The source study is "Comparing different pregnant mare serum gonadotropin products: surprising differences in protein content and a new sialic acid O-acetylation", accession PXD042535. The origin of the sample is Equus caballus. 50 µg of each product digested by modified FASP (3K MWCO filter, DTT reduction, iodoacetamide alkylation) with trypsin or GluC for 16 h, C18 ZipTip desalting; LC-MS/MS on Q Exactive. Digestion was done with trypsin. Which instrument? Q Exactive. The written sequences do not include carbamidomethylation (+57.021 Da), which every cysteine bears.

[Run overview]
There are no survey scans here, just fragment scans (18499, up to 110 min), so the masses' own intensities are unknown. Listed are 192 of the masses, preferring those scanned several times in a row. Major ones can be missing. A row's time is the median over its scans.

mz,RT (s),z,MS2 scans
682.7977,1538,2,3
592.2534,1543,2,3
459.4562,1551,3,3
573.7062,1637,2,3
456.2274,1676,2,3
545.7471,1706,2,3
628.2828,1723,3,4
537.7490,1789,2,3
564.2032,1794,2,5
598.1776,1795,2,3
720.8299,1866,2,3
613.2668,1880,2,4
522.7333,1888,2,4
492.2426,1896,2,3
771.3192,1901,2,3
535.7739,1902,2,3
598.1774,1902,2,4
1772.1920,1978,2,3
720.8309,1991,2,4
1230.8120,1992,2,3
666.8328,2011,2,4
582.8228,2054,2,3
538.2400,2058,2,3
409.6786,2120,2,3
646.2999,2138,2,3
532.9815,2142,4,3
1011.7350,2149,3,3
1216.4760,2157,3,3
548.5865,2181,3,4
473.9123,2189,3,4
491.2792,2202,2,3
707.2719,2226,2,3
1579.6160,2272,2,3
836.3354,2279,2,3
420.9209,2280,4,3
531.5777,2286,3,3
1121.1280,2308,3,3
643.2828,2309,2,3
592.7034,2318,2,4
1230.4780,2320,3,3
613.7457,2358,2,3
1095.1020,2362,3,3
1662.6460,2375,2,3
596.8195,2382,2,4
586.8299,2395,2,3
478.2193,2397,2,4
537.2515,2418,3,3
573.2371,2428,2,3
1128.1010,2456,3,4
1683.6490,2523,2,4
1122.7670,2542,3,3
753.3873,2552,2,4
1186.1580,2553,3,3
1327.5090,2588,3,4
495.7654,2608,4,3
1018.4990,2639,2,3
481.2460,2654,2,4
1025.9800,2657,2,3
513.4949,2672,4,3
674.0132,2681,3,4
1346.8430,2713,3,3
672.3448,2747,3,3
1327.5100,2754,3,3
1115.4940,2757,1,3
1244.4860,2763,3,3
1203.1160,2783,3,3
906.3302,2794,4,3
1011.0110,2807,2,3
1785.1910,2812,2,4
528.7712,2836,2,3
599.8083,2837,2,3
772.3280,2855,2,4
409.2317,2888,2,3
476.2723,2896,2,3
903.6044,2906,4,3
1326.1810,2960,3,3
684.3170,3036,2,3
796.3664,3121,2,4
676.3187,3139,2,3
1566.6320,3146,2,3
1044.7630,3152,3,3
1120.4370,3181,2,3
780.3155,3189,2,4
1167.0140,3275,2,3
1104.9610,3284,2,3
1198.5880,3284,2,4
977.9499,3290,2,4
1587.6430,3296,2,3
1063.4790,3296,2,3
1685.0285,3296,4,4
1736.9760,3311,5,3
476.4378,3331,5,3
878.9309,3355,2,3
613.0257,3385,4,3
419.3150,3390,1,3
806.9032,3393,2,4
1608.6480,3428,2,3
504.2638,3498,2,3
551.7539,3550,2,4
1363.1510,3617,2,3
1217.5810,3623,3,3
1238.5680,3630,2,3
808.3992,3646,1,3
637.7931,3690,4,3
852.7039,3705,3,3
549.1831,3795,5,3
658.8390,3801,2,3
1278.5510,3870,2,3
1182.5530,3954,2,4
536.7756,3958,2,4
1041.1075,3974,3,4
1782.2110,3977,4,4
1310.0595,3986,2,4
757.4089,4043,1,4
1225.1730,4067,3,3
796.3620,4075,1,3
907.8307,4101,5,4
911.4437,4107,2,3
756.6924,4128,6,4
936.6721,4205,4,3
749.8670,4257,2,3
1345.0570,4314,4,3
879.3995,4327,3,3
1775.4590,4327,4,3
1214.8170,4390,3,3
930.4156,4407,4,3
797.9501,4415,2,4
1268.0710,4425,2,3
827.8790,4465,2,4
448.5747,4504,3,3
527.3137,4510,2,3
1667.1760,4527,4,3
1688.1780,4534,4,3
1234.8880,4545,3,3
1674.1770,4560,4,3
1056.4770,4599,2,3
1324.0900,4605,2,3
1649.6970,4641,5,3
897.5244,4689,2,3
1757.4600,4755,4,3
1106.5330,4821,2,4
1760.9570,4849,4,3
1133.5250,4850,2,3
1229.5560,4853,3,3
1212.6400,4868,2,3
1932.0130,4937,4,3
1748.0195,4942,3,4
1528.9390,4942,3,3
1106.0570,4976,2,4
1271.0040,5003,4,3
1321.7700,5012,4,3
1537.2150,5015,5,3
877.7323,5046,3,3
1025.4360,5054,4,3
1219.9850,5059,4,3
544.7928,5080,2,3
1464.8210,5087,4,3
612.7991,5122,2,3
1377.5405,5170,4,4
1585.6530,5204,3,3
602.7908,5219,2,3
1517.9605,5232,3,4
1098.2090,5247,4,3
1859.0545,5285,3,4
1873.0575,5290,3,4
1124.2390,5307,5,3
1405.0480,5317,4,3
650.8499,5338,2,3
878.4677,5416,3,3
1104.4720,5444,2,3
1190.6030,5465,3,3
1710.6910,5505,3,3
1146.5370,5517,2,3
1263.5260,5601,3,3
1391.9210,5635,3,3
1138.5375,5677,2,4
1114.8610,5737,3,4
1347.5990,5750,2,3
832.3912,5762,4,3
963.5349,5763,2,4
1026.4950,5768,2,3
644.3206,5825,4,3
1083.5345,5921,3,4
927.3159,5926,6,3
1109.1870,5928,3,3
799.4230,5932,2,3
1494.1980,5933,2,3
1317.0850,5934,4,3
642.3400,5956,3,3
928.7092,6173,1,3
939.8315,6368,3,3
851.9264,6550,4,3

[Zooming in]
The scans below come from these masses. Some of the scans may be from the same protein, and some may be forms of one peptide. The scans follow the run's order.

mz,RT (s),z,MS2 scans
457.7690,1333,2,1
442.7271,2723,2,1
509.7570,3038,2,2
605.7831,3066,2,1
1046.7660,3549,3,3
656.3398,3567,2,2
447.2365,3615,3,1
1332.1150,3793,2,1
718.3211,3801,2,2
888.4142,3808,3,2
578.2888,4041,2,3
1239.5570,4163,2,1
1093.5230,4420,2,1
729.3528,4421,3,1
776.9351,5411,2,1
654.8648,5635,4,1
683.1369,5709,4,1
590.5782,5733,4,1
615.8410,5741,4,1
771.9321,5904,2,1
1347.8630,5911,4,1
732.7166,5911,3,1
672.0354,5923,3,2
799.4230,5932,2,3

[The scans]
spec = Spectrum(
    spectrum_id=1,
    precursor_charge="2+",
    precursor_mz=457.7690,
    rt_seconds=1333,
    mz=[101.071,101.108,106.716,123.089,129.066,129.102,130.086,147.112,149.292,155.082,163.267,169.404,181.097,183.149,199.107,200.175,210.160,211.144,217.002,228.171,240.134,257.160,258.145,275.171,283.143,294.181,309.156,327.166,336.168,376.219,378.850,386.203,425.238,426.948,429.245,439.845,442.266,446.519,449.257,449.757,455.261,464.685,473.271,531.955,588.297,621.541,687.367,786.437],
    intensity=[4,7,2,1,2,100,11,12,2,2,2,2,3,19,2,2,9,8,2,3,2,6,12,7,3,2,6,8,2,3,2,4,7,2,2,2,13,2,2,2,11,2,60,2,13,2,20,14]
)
ID: KVVDPTQK, very strong
Protein: Serpin family A member 1 (SERPINA1, F7CYP1)
Ions assigned: 101.071 immonium Q, 101.108 a1, 129.102 y1-H2O, 130.086 y1-NH3, 147.112 y1, 181.097 internal PT-H2O, 199.107 internal PT, 200.175 a2, 210.160 b2-H2O, 211.144 b2-NH3, 228.171 b2, 257.160 y2-H2O, 258.145 y2-NH3, 275.171 y2, 309.156 internal PTQ-H2O, 327.166 internal PTQ, 376.219 y3, 425.238 b4-NH3, 442.266 b4, 449.257 precursor-NH3^2+, 449.757 precursor-NH3^2+ M+1, 455.261 y4-H2O, 473.271 y4, 588.297 y5, 687.367 y6, 786.437 y7

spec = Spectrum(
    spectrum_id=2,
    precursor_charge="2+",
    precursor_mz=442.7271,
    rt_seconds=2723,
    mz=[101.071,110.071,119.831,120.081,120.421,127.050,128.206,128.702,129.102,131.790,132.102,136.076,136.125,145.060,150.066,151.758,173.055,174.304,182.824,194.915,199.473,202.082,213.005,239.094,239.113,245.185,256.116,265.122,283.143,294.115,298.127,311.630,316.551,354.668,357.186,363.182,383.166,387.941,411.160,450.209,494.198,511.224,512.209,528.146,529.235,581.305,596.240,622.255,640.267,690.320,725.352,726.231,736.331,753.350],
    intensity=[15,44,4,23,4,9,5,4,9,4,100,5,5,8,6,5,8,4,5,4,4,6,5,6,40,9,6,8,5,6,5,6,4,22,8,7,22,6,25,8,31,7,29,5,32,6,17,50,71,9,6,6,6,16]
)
ID: GDTHTQIL, very strong
Protein: Serpin family A member 1 (SERPINA1, F7CYP1)
Ions assigned: 101.071 immonium Q, 110.071 immonium H, 132.102 y1, 145.060 a2, 173.055 b2, 239.113 internal TH, 245.185 y2, 311.630 b6-H2O^2+, 383.166 a4, 411.160 b4, 494.198 b5-H2O, 512.209 b5, 622.255 b6-H2O, 640.267 b6, 725.352 a7, 736.331 b7-NH3, 753.350 b7

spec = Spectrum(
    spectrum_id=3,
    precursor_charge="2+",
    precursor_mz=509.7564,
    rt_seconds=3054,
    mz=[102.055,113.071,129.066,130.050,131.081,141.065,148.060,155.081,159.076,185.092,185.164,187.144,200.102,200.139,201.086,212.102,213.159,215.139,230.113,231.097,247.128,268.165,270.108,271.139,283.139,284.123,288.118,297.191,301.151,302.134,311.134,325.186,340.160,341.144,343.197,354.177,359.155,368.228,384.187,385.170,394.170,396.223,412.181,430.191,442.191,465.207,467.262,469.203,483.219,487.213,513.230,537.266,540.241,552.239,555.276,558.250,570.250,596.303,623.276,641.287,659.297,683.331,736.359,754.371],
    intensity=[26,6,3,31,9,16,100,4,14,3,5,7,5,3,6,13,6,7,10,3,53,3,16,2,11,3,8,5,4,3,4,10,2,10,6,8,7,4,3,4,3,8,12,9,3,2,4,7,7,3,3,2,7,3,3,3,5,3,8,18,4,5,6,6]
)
ID: GTEAAGATIVE, very strong
Protein: Serpin family A member 1 (SERPINA1, F7CYP1)
Ions assigned: 102.055 immonium E, 129.066 internal AG, 130.050 y1-H2O, 131.081 a2, 141.065 b2-H2O, 148.060 y1, 159.076 b2, 185.164 internal IV-CO, 187.144 internal TI-CO, 200.102 internal AAG, 201.086 internal EA, 212.102 internal GAT-H2O, 213.159 internal IV, 215.139 internal TI, 230.113 internal GAT, 231.097 internal TE, 247.128 y2, 270.108 b3-H2O, 271.139 internal AAGA, 284.123 internal TEA-H2O, 288.118 b3, 301.151 internal AGAT, 302.134 internal TEA, 341.144 b4-H2O, 343.197 internal GATI, 359.155 b4, 412.181 b5-H2O, 430.191 b5, 469.203 b6-H2O, 487.213 b6, 540.241 b7-H2O, 558.250 b7, 641.287 b8-H2O, 659.297 b8, 754.371 b9-H2O

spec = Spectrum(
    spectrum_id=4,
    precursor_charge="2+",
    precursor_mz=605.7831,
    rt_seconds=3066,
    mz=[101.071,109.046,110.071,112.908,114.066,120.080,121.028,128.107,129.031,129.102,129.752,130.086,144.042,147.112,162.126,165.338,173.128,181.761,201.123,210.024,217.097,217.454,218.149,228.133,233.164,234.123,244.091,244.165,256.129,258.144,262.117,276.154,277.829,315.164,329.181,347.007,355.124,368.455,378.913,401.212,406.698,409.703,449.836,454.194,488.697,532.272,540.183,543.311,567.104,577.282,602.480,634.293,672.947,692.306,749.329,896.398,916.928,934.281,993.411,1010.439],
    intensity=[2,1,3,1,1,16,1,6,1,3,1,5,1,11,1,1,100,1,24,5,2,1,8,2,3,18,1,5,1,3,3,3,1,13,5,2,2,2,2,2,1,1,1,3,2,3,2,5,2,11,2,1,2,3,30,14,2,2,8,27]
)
ID: SINFGDTEEAK, very strong
Protein: Serpin family A member 1 (SERPINA1, F7CYP1)
Ions assigned: 120.080 immonium F, 129.102 y1-H2O, 130.086 y1-NH3, 147.112 y1, 173.128 a2, 201.123 b2, 218.149 y2, 228.133 internal IN, 234.123 internal NF-CO, 262.117 internal NF, 315.164 b3, 329.181 y3-H2O, 577.282 y5, 692.306 y6, 749.329 y7, 896.398 y8, 993.411 b9, 1010.439 y9

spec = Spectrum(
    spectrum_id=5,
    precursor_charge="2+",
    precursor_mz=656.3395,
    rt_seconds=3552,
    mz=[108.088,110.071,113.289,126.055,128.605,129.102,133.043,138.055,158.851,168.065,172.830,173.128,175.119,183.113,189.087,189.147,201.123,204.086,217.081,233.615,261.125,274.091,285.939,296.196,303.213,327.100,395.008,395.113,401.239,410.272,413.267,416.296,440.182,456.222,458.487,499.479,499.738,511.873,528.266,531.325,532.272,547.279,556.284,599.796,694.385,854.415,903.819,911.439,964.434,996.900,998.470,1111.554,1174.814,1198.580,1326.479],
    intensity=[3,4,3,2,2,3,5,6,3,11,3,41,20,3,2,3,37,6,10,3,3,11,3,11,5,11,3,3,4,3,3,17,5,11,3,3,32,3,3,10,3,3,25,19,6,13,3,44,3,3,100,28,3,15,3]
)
ID: LSISGCYDLKR, very strong
Protein: Serpin family A member 1 (SERPINA1, F7CYP1)
Ions assigned: 133.043 immonium C(cam), 173.128 a2, 175.119 y1, 183.113 b2-H2O, 201.123 b2, 296.196 b3-H2O, 303.213 y2, 401.239 b4, 416.296 y3, 456.222 y7^2+, 499.738 y8^2+, 531.325 y4, 547.279 y9-H2O^2+, 556.284 y9^2+, 599.796 y10^2+, 694.385 y5, 854.415 y6, 911.439 y7, 998.470 y8, 1111.554 y9, 1198.580 y10

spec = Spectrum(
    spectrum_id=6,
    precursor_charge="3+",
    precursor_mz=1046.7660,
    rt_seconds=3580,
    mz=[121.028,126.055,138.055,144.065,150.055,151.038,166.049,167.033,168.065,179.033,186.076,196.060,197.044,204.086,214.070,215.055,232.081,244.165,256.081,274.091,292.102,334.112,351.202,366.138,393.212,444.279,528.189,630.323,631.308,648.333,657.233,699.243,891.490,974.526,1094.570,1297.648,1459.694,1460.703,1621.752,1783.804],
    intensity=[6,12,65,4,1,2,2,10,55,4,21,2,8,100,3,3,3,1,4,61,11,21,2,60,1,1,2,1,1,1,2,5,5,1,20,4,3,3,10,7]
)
ID: YAN[Glycan:HexNAc5Hex4NeuAc2]VSLPK with an M+1 precursor, strong
Protein: Serpin family A member 1 (SERPINA1, F7CYP1)
Ions assigned: 138.055 HexNAc fragment oxonium, 144.065 HexNAc fragment oxonium, 168.065 HexNAc-2H2O oxonium, 186.076 HexNAc-H2O oxonium, 204.086 HexNAc oxonium, 244.165 y2, 274.091 NeuAc-H2O oxonium, 292.102 NeuAc oxonium, 366.138 HexHexNAc oxonium, 444.279 y4, 528.189 Hex2HexNAc oxonium, 630.323 b6-H2O, 631.308 b6-NH3, 648.333 b6, 657.233 HexHexNAcNeuAc oxonium, 891.490 Y0, 1094.570 Y1, 1297.648 Y2, 1459.694 Y3, 1460.703 Y3 M+1, 1621.752 Y4, 1783.804 Y5

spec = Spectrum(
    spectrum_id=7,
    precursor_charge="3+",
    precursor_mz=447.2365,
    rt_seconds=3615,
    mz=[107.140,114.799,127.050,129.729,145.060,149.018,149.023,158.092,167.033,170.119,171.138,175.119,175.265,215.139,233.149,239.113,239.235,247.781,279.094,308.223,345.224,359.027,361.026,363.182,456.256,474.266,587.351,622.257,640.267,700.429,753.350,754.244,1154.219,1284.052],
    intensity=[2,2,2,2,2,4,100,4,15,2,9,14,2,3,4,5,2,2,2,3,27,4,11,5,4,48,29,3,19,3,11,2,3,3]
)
Relative to scan 2, this peptide measures about 455.25 Da heavier. Shared peaks include that scan's b6 and b7. Shifted by that mass: that scan's y1 to 587.351 (y5 here), y2 to 700.429 (y6 here).
ID: GDTHTQILEGLR, strong
Protein: Serpin family A member 1 (SERPINA1, F7CYP1)
Ions assigned: 145.060 a2, 158.092 y1-NH3, 175.119 y1, 239.113 internal TH, 345.224 y3, 456.256 y4-H2O, 474.266 y4, 587.351 y5, 622.257 b6-H2O, 640.267 b6, 700.429 y6, 753.350 b7

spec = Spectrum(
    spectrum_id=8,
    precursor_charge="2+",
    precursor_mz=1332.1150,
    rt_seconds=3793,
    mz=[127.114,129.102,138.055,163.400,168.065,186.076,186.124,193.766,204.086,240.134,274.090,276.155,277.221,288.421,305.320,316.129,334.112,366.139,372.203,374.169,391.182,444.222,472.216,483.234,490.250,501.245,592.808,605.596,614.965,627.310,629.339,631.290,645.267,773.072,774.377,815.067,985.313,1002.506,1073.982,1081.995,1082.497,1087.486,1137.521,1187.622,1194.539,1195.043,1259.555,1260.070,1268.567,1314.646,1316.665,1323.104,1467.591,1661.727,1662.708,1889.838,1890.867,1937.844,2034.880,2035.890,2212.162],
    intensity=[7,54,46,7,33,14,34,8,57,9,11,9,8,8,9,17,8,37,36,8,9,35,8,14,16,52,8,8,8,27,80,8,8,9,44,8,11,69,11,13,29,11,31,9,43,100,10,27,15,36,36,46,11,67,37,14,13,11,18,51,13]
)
ID: GKWEKPFEPESTTEQDFHVDEK, very strong
Protein: Serpin family A member 1 (SERPINA1, F7CYP1)
Ions assigned: 129.102 y1-H2O, 186.124 b2, 276.155 y2, 316.129 internal WE, 372.203 b3, 374.169 internal PFE, 391.182 y3, 444.222 internal KWE, 483.234 b4-H2O, 490.250 y4, 501.245 b4, 627.310 y5, 629.339 b5, 645.267 internal PESTTE, 774.377 y6, 1002.506 b8, 1081.995 y18^2+, 1082.497 y18^2+ M+1, 1087.486 b18^2+, 1137.521 y19-H2O^2+, 1194.539 b20^2+, 1195.043 b20^2+ M+1, 1323.104 precursor-H2O^2+, 1661.727 y14, 1889.838 b16, 1937.844 y16, 2034.880 y17

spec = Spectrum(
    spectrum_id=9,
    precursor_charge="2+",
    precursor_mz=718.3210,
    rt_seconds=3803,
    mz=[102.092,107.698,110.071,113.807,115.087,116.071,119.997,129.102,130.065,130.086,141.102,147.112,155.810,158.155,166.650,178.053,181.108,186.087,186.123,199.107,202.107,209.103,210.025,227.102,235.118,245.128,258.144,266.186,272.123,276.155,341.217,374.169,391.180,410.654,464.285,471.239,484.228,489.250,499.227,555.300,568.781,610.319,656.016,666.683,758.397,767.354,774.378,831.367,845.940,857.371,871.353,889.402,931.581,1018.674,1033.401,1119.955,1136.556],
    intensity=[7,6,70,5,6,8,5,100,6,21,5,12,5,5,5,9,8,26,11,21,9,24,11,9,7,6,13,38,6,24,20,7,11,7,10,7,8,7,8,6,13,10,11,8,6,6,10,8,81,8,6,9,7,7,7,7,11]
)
Relative to scan 8, this peptide measures about 1227.59 Da lighter. Shared peaks include scan 8's y2, y3 and y6.
ID: STTEQDFHVDEK, strong
Protein: Serpin family A member 1 (SERPINA1, F7CYP1)
Ions assigned: 110.071 immonium H, 129.102 y1-H2O, 130.086 y1-NH3, 147.112 y1, 258.144 y2-H2O, 272.123 b3-H2O, 276.155 y2, 391.180 y3, 499.227 internal DFHV, 774.378 y6, 889.402 y7

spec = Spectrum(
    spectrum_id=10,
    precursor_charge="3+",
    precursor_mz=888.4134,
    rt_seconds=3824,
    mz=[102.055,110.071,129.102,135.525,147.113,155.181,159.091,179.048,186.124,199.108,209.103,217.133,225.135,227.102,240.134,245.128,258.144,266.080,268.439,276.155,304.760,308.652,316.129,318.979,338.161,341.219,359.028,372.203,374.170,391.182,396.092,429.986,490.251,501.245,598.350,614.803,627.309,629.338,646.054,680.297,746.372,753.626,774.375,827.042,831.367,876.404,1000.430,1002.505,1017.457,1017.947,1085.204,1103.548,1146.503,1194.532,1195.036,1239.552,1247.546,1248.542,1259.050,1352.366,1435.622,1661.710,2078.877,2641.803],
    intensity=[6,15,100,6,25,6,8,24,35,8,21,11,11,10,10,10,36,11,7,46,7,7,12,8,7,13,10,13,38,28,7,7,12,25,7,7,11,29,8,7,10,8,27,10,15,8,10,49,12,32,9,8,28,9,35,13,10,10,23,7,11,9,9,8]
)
Same neutral mass as scan 8, at another charge. Shared peaks include that scan's b8, b20^2+, y2, y3, y4, y5, y6 and y14.
ID: GKWEKPFEPESTTEQDFHVDEK, very strong
Protein: Serpin family A member 1 (SERPINA1, F7CYP1)
Ions assigned: 102.055 immonium E, 110.071 immonium H, 129.102 y1-H2O, 147.113 y1, 159.091 immonium W, 186.124 b2, 199.108 internal EP-CO, 217.133 internal PF-CO, 227.102 internal EP, 245.128 internal PF, 258.144 y2-H2O, 276.155 y2, 316.129 internal WE, 372.203 b3, 374.170 internal PFE, 391.182 y3, 490.251 y4, 501.245 b4, 614.803 b10^2+, 627.309 y5, 629.338 b5, 774.375 y6, 831.367 y14^2+, 1000.430 y8-NH3, 1002.505 b8, 1017.457 y8, 1017.947 y17^2+, 1146.503 y9, 1194.532 b20^2+, 1239.552 y20^2+, 1247.546 y10, 1248.542 y10 M+1, 1259.050 b21^2+, 1435.622 y12, 1661.710 y14

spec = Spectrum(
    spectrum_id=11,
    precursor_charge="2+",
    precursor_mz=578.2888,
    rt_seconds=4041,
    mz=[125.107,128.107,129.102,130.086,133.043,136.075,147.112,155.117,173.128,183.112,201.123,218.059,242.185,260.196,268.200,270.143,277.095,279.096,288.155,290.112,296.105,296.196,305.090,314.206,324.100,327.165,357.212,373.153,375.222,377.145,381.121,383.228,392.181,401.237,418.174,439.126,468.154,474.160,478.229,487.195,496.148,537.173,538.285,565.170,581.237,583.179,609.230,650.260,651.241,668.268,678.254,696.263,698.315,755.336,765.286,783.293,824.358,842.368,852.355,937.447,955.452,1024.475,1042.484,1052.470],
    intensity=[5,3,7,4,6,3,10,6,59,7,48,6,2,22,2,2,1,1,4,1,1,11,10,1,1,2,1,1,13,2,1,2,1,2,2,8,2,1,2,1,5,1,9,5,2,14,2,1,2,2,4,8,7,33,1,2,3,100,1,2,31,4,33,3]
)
Relative to scan 5, the neutral mass is about 156.10 Da lighter. The peaks in common include that scan's b2 and b4. Moved by the same mass: scan 5's y2 to 147.112 (y1 here), y3 to 260.196 (y2 here), y4 to 375.222 (y3 here), y5 to 538.285 (y4 here), y6 to 698.315 (y5 here).
ID: LSISGCYDLK, very strong
Protein: Serpin family A member 1 (SERPINA1, F7CYP1)
Ions assigned: 129.102 y1-H2O, 130.086 y1-NH3, 133.043 immonium C(cam), 136.075 immonium Y, 147.112 y1, 173.128 a2, 183.112 b2-H2O, 201.123 b2, 218.059 internal GC, 242.185 y2-H2O, 260.196 y2, 270.143 internal SIS-H2O, 279.096 internal YD, 288.155 internal SIS, 296.105 internal CY-CO, 296.196 b3-H2O, 305.090 internal SGC, 314.206 b3, 324.100 internal CY, 357.212 y3-H2O, 375.222 y3, 381.121 internal GCY, 383.228 b4-H2O, 392.181 internal YDL, 401.237 b4, 418.174 internal ISGC, 439.126 internal CYD, 468.154 internal SGCY, 478.229 y8^2+, 496.148 internal GCYD, 538.285 y4, 698.315 y5, 755.336 y6, 824.358 y7-H2O, 842.368 y7, 937.447 y8-H2O, 955.452 y8, 1024.475 y9-H2O, 1042.484 y9

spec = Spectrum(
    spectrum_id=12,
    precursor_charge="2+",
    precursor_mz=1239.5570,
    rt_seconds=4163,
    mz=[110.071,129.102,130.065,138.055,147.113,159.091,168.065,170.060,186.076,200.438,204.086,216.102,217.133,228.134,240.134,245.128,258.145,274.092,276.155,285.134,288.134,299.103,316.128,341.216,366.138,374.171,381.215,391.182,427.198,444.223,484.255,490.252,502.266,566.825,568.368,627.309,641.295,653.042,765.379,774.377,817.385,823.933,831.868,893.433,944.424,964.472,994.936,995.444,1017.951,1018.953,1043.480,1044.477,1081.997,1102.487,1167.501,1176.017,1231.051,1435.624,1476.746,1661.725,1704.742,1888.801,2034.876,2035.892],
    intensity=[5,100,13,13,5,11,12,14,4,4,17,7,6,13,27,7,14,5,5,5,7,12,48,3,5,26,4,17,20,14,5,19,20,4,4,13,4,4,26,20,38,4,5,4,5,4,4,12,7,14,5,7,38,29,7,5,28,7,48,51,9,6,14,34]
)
Compared with scan 8, the neutral mass is about 185.12 Da lighter. Shared peaks include that scan's y2, y3, y4, y5, y6, y14, y17 and y18^2+. Shifted by that mass, divided by the ion's charge: scan 8's b4 to 316.128 (b2 here), b5 to 444.223 (b3 here), b8 to 817.385 (b6 here), b16 to 1704.742 (b14 here), b18^2+ to 994.936 (b16^2+ here).
ID: WEKPFEPESTTEQDFHVDEK, very strong
Protein: Serpin family A member 1 (SERPINA1, F7CYP1)
Ions assigned: 110.071 immonium H, 129.102 y1-H2O, 147.113 y1, 159.091 immonium W, 217.133 internal PF-CO, 245.128 internal PF, 258.145 y2-H2O, 276.155 y2, 285.134 internal FH, 288.134 a2, 316.128 b2, 374.171 internal PFE, 391.182 y3, 427.198 b3-NH3, 444.223 b3, 490.252 y4, 502.266 internal EKPF, 627.309 y5, 774.377 y6, 817.385 b6, 994.936 b16^2+, 1017.951 y17^2+, 1043.480 b8, 1044.477 b17^2+, 1081.997 y18^2+, 1231.051 precursor-NH3^2+, 1435.624 y12, 1661.725 y14, 1704.742 b14, 2034.876 y17

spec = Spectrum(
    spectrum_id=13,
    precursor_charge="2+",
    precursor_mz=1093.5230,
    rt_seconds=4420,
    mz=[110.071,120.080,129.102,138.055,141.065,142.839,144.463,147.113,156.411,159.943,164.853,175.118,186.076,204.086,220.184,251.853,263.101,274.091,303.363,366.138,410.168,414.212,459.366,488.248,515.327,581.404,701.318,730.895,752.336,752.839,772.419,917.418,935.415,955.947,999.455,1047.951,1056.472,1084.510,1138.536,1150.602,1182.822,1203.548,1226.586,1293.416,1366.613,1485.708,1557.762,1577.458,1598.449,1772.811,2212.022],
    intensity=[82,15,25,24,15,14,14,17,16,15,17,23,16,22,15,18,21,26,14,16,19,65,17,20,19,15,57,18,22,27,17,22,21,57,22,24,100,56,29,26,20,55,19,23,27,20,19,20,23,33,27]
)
ID: LYHSEAFSINFGDTEEAKK, strong
Protein: Serpin family A member 1 (SERPINA1, F7CYP1)
Ions assigned: 110.071 immonium H, 120.080 immonium F, 129.102 y1-H2O, 147.113 y1, 414.212 b3, 701.318 b6, 917.418 b8-H2O, 935.415 b8, 1084.510 precursor-H2O^2+, 1138.536 y10, 1366.613 b12, 1485.708 y13, 1772.811 y16

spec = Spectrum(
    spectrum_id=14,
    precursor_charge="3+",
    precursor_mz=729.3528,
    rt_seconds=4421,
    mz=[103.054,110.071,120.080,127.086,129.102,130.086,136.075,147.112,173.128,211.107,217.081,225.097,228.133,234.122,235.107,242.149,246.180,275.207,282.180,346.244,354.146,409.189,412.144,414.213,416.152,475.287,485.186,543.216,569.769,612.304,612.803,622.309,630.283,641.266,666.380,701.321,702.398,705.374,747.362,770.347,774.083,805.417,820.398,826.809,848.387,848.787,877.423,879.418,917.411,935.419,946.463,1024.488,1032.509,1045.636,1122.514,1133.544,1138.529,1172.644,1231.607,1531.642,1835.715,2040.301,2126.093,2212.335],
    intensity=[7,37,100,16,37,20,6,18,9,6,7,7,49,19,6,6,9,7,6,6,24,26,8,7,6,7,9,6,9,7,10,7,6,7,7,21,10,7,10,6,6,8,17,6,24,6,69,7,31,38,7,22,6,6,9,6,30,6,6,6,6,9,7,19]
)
The same neutral mass as scan 13, in a different charge state and at about the same time. Recurring here: that scan's b3, b6, b8, y1 and y10.
ID: LYHSEAFSINFGDTEEAKK, very strong
Protein: Serpin family A member 1 (SERPINA1, F7CYP1)
Ions assigned: 110.071 immonium H, 120.080 immonium F, 129.102 y1-H2O, 130.086 y1-NH3, 136.075 immonium Y, 147.112 y1, 217.081 internal SE, 225.097 internal HS, 228.133 internal IN, 235.107 internal FS, 275.207 y2, 346.244 y3, 414.213 b3, 475.287 y4, 569.769 y10^2+, 630.283 b5, 701.321 b6, 705.374 y6, 820.398 y7, 848.387 b7, 877.423 y8, 917.411 b8-H2O, 935.419 b8, 1024.488 y9, 1138.529 y10

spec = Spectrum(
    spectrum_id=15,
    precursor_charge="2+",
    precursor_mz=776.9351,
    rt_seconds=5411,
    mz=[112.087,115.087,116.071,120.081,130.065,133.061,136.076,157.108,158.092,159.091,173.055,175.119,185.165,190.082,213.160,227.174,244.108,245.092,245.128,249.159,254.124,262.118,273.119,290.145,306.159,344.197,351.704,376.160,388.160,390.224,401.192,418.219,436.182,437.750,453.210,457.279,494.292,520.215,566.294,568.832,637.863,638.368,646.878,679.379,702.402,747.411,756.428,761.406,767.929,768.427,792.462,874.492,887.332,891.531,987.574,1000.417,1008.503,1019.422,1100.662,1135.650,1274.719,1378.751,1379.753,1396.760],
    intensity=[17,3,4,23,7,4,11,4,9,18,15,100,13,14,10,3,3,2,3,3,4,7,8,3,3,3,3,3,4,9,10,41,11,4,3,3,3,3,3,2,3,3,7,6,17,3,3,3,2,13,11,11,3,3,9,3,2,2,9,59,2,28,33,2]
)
ID: FNRPFVLIIYDR, very strong
Protein: Serpin family A member 1 (SERPINA1, F7CYP1)
Ions assigned: 112.087 immonium R-NH3, 120.081 immonium F, 136.076 immonium Y, 157.108 y1-H2O, 158.092 y1-NH3, 175.119 y1, 185.165 internal VL-CO, 213.160 internal VL, 227.174 internal LI, 244.108 b2-H2O, 245.092 b2-NH3, 245.128 internal PF, 262.118 b2, 273.119 y2-NH3, 290.145 y2, 344.197 internal PFV, 390.224 a3, 401.192 b3-NH3, 418.219 b3, 436.182 y3-NH3, 437.750 b7^2+, 453.210 y3, 457.279 internal PFVL, 494.292 b8^2+, 566.294 y4, 637.863 y10-NH3^2+, 638.368 y10-NH3^2+ M+1, 679.379 y5, 761.406 b6, 767.929 precursor-H2O^2+, 768.427 precursor-NH3^2+, 792.462 y6, 874.492 b7, 891.531 y7, 987.574 b8, 1100.662 b9, 1135.650 y9, 1274.719 y10-NH3, 1378.751 b11, 1379.753 b11 M+1

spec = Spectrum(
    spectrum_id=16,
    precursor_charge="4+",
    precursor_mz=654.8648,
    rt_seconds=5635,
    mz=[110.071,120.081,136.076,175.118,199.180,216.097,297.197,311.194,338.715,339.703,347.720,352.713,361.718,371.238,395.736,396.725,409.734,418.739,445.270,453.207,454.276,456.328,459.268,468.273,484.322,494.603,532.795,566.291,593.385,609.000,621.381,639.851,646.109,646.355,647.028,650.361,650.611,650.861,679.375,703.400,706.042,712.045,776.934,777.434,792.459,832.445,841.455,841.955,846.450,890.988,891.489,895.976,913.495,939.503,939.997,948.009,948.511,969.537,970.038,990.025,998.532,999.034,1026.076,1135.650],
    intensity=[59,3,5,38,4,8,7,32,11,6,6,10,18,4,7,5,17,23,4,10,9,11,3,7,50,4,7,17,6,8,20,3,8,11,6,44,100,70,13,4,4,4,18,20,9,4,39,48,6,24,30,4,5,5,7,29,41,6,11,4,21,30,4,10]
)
Relative to scan 15, the neutral mass is about 1063.57 Da heavier. Shared peaks include scan 15's y1, y3, y4, y5, y6 and y9. Shifted by that mass, divided by the ion's charge: that scan's b7^2+ to 969.537 (b16^2+ here), b8^2+ to 1026.076 (b17^2+ here).
ID: RTLLHTNVEFNRPFVLIIYDR, very strong
Protein: Serpin family A member 1 (SERPINA1, F7CYP1)
Ions assigned: 110.071 immonium H, 120.081 immonium F, 136.076 immonium Y, 175.118 y1, 216.097 internal TN, 311.194 b5^2+, 352.713 b6-H2O^2+, 361.718 b6^2+, 371.238 b3, 409.734 b7-H2O^2+, 418.739 b7^2+, 453.207 y3, 456.328 a4, 459.268 b8-H2O^2+, 468.273 b8^2+, 484.322 b4, 494.603 b12^3+, 532.795 b9^2+, 566.291 y4, 593.385 a5, 609.000 b15^3+, 621.381 b5, 650.361 precursor-H2O^4+, 650.611 precursor-NH3^4+, 650.861 precursor-NH3^4+ M+1, 679.375 y5, 703.400 y11^2+, 776.934 y12^2+, 777.434 y12^2+ M+1, 792.459 y6, 832.445 y13-H2O^2+, 841.455 y13^2+, 841.955 y13^2+ M+1, 890.988 y14^2+, 891.489 y14^2+ M+1, 939.503 y15-NH3^2+, 939.997 y15-NH3^2+ M+1, 948.009 y15^2+, 948.511 y15^2+ M+1, 969.537 b16^2+, 970.038 b16^2+ M+1, 990.025 y16-NH3^2+, 998.532 y16^2+, 999.034 y16^2+ M+1, 1026.076 b17^2+, 1135.650 y9

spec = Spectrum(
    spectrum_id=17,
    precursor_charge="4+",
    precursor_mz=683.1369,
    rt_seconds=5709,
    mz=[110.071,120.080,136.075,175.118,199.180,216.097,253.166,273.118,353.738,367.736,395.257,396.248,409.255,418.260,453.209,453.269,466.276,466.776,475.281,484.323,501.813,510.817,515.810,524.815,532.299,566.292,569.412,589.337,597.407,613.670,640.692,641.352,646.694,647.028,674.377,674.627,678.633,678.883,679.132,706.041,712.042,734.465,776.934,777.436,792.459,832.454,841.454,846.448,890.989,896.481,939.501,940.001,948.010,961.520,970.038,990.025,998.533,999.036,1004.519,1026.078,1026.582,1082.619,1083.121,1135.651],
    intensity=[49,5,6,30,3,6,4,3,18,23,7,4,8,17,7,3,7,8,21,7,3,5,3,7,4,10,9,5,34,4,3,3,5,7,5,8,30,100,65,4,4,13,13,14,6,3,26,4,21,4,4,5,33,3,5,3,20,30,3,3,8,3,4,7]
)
Against scan 16, this peptide measures about 113.09 Da heavier. The peaks in common include scan 16's y4, y6, y9, y12^2+, y13^2+, y14^2+, y15^2+ and y16^2+. Moved by the same mass, divided by the ion's charge: that scan's b3 to 484.323 (b4 here), b4 to 597.407 (b5 here), b5 to 734.465 (b6 here), b5^2+ to 367.736 (b6^2+ here), b6^2+ to 418.260 (b7^2+ here).
ID: IRTLLHTNVEFNRPFVLIIYDR, very strong
Protein: Serpin family A member 1 (SERPINA1, F7CYP1)
Ions assigned: 110.071 immonium H, 120.080 immonium F, 136.075 immonium Y, 175.118 y1, 216.097 internal TN, 253.166 b2-NH3, 273.118 y2-NH3, 367.736 b6^2+, 409.255 b7-H2O^2+, 418.260 b7^2+, 453.209 y3, 466.276 b8-H2O^2+, 466.776 b8-H2O^2+ M+1, 475.281 b8^2+, 484.323 b4, 515.810 b9-H2O^2+, 524.815 b9^2+, 532.299 b13^3+, 566.292 y4, 569.412 a5, 589.337 b10^2+, 597.407 b5, 613.670 b15^3+, 646.694 b16^3+, 647.028 b16^3+ M+1, 678.633 precursor-H2O^4+, 678.883 precursor-NH3^4+, 679.132 precursor-NH3^4+ M+1, 734.465 b6, 776.934 y12^2+, 777.436 y12^2+ M+1, 792.459 y6, 832.454 y13-H2O^2+, 841.454 y13^2+, 890.989 y14^2+, 939.501 y15-NH3^2+, 940.001 y15-NH3^2+ M+1, 948.010 y15^2+, 990.025 y16-NH3^2+, 998.533 y16^2+, 999.036 y16^2+ M+1, 1026.078 b17^2+, 1082.619 b18^2+, 1083.121 b18^2+ M+1, 1135.651 y9

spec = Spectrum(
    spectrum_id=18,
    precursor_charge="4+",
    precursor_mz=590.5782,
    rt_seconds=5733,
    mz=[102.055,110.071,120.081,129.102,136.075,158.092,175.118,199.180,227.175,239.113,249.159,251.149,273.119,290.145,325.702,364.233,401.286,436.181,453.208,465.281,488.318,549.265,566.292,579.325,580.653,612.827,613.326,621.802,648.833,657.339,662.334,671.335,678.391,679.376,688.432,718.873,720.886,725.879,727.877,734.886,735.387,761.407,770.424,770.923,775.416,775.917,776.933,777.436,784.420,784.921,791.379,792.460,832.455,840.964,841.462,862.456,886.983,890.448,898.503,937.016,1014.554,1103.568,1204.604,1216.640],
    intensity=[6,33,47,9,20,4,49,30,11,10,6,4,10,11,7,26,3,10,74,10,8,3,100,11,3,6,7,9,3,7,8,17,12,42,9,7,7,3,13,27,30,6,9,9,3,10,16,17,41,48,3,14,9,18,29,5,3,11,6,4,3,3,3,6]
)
Relative to scan 16, this peptide measures about 257.15 Da lighter. Recurring here: scan 16's y1, y3, y4, y5, y6, y12^2+ and y13^2+. Moved by the same mass, divided by the ion's charge: scan 16's b4 to 227.175 (b2 here), b5 to 364.233 (b3 here), b16^2+ to 840.964 (b14^2+ here).
ID: LLHTNVEFNRPFVLIIYDR, very strong
Protein: Serpin family A member 1 (SERPINA1, F7CYP1)
Ions assigned: 102.055 immonium E, 110.071 immonium H, 120.081 immonium F, 136.075 immonium Y, 158.092 y1-NH3, 175.118 y1, 199.180 a2, 227.175 b2, 239.113 internal HT, 251.149 internal LH, 273.119 y2-NH3, 290.145 y2, 364.233 b3, 436.181 y3-NH3, 453.208 y3, 465.281 b4, 549.265 y4-NH3, 566.292 y4, 579.325 b5, 612.827 b10^2+, 613.326 b10^2+ M+1, 678.391 b6, 679.376 y5, 725.879 b12-H2O^2+, 734.886 b12^2+, 735.387 b12^2+ M+1, 775.416 b13-H2O^2+, 776.933 y12^2+, 777.436 y12^2+ M+1, 784.420 b13^2+, 784.921 b13^2+ M+1, 792.460 y6, 832.455 b14-NH3^2+, 840.964 b14^2+, 841.462 y13^2+

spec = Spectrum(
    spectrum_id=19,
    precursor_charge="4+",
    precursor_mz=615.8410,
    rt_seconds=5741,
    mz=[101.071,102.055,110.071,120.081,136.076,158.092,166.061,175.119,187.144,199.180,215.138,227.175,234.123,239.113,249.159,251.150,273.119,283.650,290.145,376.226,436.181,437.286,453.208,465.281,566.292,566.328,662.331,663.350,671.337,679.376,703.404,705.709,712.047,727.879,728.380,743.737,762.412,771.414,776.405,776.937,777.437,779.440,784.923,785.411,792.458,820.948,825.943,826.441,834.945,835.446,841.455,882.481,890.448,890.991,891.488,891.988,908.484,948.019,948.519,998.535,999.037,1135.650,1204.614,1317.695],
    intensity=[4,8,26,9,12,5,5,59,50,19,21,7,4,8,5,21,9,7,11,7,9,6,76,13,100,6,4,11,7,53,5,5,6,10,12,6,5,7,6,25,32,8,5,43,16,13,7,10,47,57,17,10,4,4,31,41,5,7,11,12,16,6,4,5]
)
Relative to scan 18, the neutral mass is about 101.05 Da heavier. Shared peaks include that scan's y1, y2, y3, y4, y5, y6, y12^2+ and y13^2+. Shifted by that mass, divided by the ion's charge: scan 18's b3 to 465.281 (b4 here), b4 to 566.328 (b5 here), b6 to 779.440 (b7 here), b10^2+ to 663.350 (b11^2+ here), b12^2+ to 785.411 (b13^2+ here).
ID: TLLHTNVEFNRPFVLIIYDR, very strong
Protein: Serpin family A member 1 (SERPINA1, F7CYP1)
Ions assigned: 102.055 immonium E, 110.071 immonium H, 120.081 immonium F, 136.076 immonium Y, 158.092 y1-NH3, 175.119 y1, 187.144 a2, 199.180 internal LL-CO, 215.138 b2, 227.175 internal LL, 239.113 internal HT, 251.150 internal LH, 273.119 y2-NH3, 283.650 y4^2+, 290.145 y2, 436.181 y3-NH3, 437.286 a4, 453.208 y3, 465.281 b4, 566.292 y4, 566.328 b5, 663.350 b11^2+, 679.376 y5, 703.404 y11^2+, 762.412 b7-NH3, 776.405 b13-H2O^2+, 776.937 y12^2+, 777.437 y12^2+ M+1, 779.440 b7, 785.411 b13^2+, 792.458 y6, 825.943 b14-H2O^2+, 826.441 b14-H2O^2+ M+1, 834.945 b14^2+, 835.446 b14^2+ M+1, 841.455 y13^2+, 882.481 b15-H2O^2+, 890.991 y14^2+, 891.488 b15^2+, 891.988 b15^2+ M+1, 908.484 b8, 948.019 b16^2+, 948.519 b16^2+ M+1, 998.535 y16^2+, 999.037 y16^2+ M+1, 1135.650 y9

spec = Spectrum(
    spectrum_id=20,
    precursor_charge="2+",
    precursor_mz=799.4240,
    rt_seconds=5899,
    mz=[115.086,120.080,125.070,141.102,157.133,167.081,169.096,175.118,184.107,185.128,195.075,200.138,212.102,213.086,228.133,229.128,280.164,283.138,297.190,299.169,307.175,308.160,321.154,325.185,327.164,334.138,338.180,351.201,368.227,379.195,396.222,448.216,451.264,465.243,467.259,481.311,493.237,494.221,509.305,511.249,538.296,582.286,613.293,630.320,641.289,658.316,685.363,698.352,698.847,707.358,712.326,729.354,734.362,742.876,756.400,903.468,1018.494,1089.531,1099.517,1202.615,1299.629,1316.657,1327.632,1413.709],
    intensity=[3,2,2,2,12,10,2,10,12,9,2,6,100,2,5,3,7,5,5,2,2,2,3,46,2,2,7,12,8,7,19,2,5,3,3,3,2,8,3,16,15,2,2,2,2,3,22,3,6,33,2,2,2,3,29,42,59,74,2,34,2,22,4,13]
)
ID: IAPNLADFAFSLYR, very strong
Protein: Serpin family A member 1 (SERPINA1, F7CYP1)
Ions assigned: 120.080 immonium F, 141.102 internal AP-CO, 157.133 a2, 169.096 internal AP, 175.118 y1, 184.107 internal PN-CO, 185.128 b2, 200.138 internal NL-CO, 212.102 internal PN, 228.133 internal NL, 283.138 internal APN, 299.169 internal NLA, 321.154 y2-NH3, 325.185 internal PNL, 334.138 internal ADF, 338.180 y2, 368.227 a4, 379.195 b4-NH3, 396.222 b4, 451.264 y3, 481.311 a5, 509.305 b5, 511.249 internal FSLY, 538.296 y4, 658.316 internal PNLADF, 685.363 y5, 698.352 y12-H2O^2+, 698.847 y12-NH3^2+, 707.358 y12^2+, 734.362 y13-NH3^2+, 742.876 y13^2+, 756.400 y6, 903.468 y7, 1018.494 y8, 1089.531 y9, 1202.615 y10, 1299.629 y11-NH3, 1316.657 y11, 1413.709 y12

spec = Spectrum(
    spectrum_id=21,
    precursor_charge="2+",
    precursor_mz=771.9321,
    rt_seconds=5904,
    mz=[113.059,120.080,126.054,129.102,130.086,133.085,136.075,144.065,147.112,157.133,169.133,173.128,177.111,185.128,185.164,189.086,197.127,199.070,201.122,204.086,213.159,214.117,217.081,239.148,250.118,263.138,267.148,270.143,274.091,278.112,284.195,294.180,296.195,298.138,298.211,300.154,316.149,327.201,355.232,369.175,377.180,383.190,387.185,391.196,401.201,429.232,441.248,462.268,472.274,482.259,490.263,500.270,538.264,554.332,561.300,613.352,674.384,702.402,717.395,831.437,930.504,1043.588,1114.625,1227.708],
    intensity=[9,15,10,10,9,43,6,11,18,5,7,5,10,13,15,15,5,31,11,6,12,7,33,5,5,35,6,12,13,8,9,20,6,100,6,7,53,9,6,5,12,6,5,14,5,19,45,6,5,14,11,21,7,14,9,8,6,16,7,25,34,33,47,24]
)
ID: DTVLALVNYIFFK, very strong
Protein: Serpin family A member 1 (SERPINA1, F7CYP1)
Ions assigned: 120.080 immonium F, 129.102 y1-H2O, 130.086 y1-NH3, 136.075 immonium Y, 147.112 y1, 157.133 internal LA-CO, 173.128 internal TV-CO, 185.128 internal LA, 185.164 internal VL-CO, 189.086 a2, 199.070 b2-H2O, 201.122 internal TV, 213.159 internal VL, 214.117 internal VN, 217.081 b2, 250.118 internal NY-CO, 278.112 internal NY, 284.195 internal VLA, 294.180 y2, 298.138 b3-H2O, 298.211 internal LAL, 316.149 b3, 327.201 internal LVN, 377.180 internal VNY, 391.196 internal NYI, 429.232 b4, 441.248 y3, 472.274 a5, 482.259 b5-H2O, 490.263 internal LVNY, 500.270 b5, 538.264 internal NYIF, 554.332 y4, 613.352 b6, 717.395 y5, 831.437 y6, 930.504 y7, 1043.588 y8, 1114.625 y9, 1227.708 y10

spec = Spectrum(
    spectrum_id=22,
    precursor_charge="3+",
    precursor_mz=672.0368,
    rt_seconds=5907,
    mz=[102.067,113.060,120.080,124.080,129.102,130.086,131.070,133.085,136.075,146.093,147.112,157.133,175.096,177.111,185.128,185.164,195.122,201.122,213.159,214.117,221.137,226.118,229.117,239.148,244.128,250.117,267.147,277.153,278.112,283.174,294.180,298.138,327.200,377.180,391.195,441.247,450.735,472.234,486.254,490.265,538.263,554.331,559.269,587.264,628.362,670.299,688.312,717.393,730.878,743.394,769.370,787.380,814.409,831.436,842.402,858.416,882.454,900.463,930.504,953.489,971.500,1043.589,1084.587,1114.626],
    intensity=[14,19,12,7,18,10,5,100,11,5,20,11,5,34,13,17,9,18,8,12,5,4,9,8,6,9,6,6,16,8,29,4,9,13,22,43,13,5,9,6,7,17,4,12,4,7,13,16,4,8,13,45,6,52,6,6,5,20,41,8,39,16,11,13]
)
Compared with scan 21, the neutral mass is about 471.24 Da heavier. Recurring here: scan 21's y2, y3, y4, y5, y6, y7, y8 and y9. Moved by the same mass: scan 21's b2 to 688.312 (b6 here), b3 to 787.380 (b7 here), b4 to 900.463 (b8 here), b5 to 971.500 (b9 here), b6 to 1084.587 (b10 here).
ID: DLDKDTVLALVNYIFFK, very strong
Protein: Serpin family A member 1 (SERPINA1, F7CYP1)
Ions assigned: 120.080 immonium F, 129.102 y1-H2O, 130.086 y1-NH3, 136.075 immonium Y, 147.112 y1, 157.133 internal LA-CO, 185.128 internal LA, 185.164 internal VL-CO, 201.122 a2, 213.159 internal VL, 214.117 internal VN, 229.117 b2, 244.128 internal DK, 250.117 internal NY-CO, 277.153 y2-NH3, 278.112 internal NY, 294.180 y2, 327.200 internal LVN, 377.180 internal VNY, 391.195 internal NYI, 441.247 y3, 450.735 b8^2+, 472.234 b4, 486.254 b9^2+, 490.265 internal LVNY, 538.263 internal NYIF, 554.331 y4, 559.269 a5, 587.264 b5, 670.299 b6-H2O, 688.312 b6, 717.393 y5, 730.878 b13^2+, 769.370 b7-H2O, 787.380 b7, 814.409 y6-NH3, 831.436 y6, 882.454 b8-H2O, 900.463 b8, 930.504 y7, 953.489 b9-H2O, 971.500 b9, 1043.589 y8, 1084.587 b10, 1114.626 y9

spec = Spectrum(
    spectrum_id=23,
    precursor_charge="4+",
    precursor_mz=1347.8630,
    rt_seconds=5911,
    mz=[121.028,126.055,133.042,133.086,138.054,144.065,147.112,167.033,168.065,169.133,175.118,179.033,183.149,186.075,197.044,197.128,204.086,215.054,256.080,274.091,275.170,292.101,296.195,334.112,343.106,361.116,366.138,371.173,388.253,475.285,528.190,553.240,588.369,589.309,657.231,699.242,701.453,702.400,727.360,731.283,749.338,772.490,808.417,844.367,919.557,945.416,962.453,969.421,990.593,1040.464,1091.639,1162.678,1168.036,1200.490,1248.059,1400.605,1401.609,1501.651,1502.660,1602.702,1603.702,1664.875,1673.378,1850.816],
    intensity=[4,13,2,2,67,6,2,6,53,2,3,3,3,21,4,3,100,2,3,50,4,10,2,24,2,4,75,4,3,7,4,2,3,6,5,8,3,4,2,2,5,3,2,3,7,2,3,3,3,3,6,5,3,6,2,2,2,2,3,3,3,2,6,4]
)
ID: no confident match

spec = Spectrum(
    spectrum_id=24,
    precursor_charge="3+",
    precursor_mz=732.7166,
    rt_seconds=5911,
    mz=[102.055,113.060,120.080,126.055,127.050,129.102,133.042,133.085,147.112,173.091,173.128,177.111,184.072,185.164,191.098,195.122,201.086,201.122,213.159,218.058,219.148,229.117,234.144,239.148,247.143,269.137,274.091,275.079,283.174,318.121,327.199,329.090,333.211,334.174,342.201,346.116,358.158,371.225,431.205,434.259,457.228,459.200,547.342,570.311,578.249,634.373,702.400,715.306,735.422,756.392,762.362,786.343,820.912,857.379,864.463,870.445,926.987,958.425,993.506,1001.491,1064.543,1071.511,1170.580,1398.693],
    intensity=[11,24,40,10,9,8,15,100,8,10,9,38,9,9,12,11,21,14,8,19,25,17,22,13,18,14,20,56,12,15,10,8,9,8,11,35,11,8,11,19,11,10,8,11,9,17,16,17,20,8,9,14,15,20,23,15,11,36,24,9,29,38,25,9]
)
ID: VFSLEADLSGIAEETSLTVSK, very strong
Protein: Serpin family A member 1 (SERPINA1, F7CYP1)
Ions assigned: 102.055 immonium E, 120.080 immonium F, 129.102 y1-H2O, 147.112 y1, 219.148 a2, 234.144 y2, 247.143 b2, 333.211 y3, 334.174 b3, 371.225 internal LSGI, 434.259 y4, 547.342 y5, 634.373 y6, 735.422 y7, 762.362 b7, 864.463 y8, 993.506 y9, 1001.491 b10-H2O, 1064.543 y10

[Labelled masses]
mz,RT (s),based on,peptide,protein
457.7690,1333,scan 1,KVVDPTQK,SERPINA1
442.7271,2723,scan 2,GDTHTQIL,SERPINA1
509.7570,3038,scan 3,GTEAAGATIVE,SERPINA1
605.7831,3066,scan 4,SINFGDTEEAK,SERPINA1
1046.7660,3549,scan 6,YAN[Glycan:HexNAc5Hex4NeuAc2]VSLPK with an M+1 precursor,SERPINA1
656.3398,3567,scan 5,LSISGCYDLKR,SERPINA1
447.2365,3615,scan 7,GDTHTQILEGLR,SERPINA1
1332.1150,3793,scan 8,GKWEKPFEPESTTEQDFHVDEK,SERPINA1
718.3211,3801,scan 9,STTEQDFHVDEK,SERPINA1
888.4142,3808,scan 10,GKWEKPFEPESTTEQDFHVDEK,SERPINA1
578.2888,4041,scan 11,LSISGCYDLK,SERPINA1
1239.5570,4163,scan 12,WEKPFEPESTTEQDFHVDEK,SERPINA1
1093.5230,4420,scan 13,LYHSEAFSINFGDTEEAKK,SERPINA1
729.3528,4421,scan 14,LYHSEAFSINFGDTEEAKK,SERPINA1
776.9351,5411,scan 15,FNRPFVLIIYDR,SERPINA1
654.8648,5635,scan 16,RTLLHTNVEFNRPFVLIIYDR,SERPINA1
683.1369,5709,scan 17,IRTLLHTNVEFNRPFVLIIYDR,SERPINA1
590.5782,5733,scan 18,LLHTNVEFNRPFVLIIYDR,SERPINA1
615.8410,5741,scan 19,TLLHTNVEFNRPFVLIIYDR,SERPINA1
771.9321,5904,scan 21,DTVLALVNYIFFK,SERPINA1
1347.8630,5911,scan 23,unassigned,-
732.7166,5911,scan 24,VFSLEADLSGIAEETSLTVSK,SERPINA1
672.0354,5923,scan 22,DLDKDTVLALVNYIFFK,SERPINA1
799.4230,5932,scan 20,IAPNLADFAFSLYR,SERPINA1

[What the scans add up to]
- Scans 1, 2, 3, 4, 5, 6, 7, 8, 9, 10, 11, 12, 13, 14, 15, 16, 17, 18, 19, 20, 21, 22 and 24: 21 peptides of Serpin family A member 1 (SERPINA1, F7CYP1). These scans cover residues 53-66, 97-108, 164-182, 202-240, 310-328, 338-358, 371-381, 383-404 and 414-421 of its 421 residues.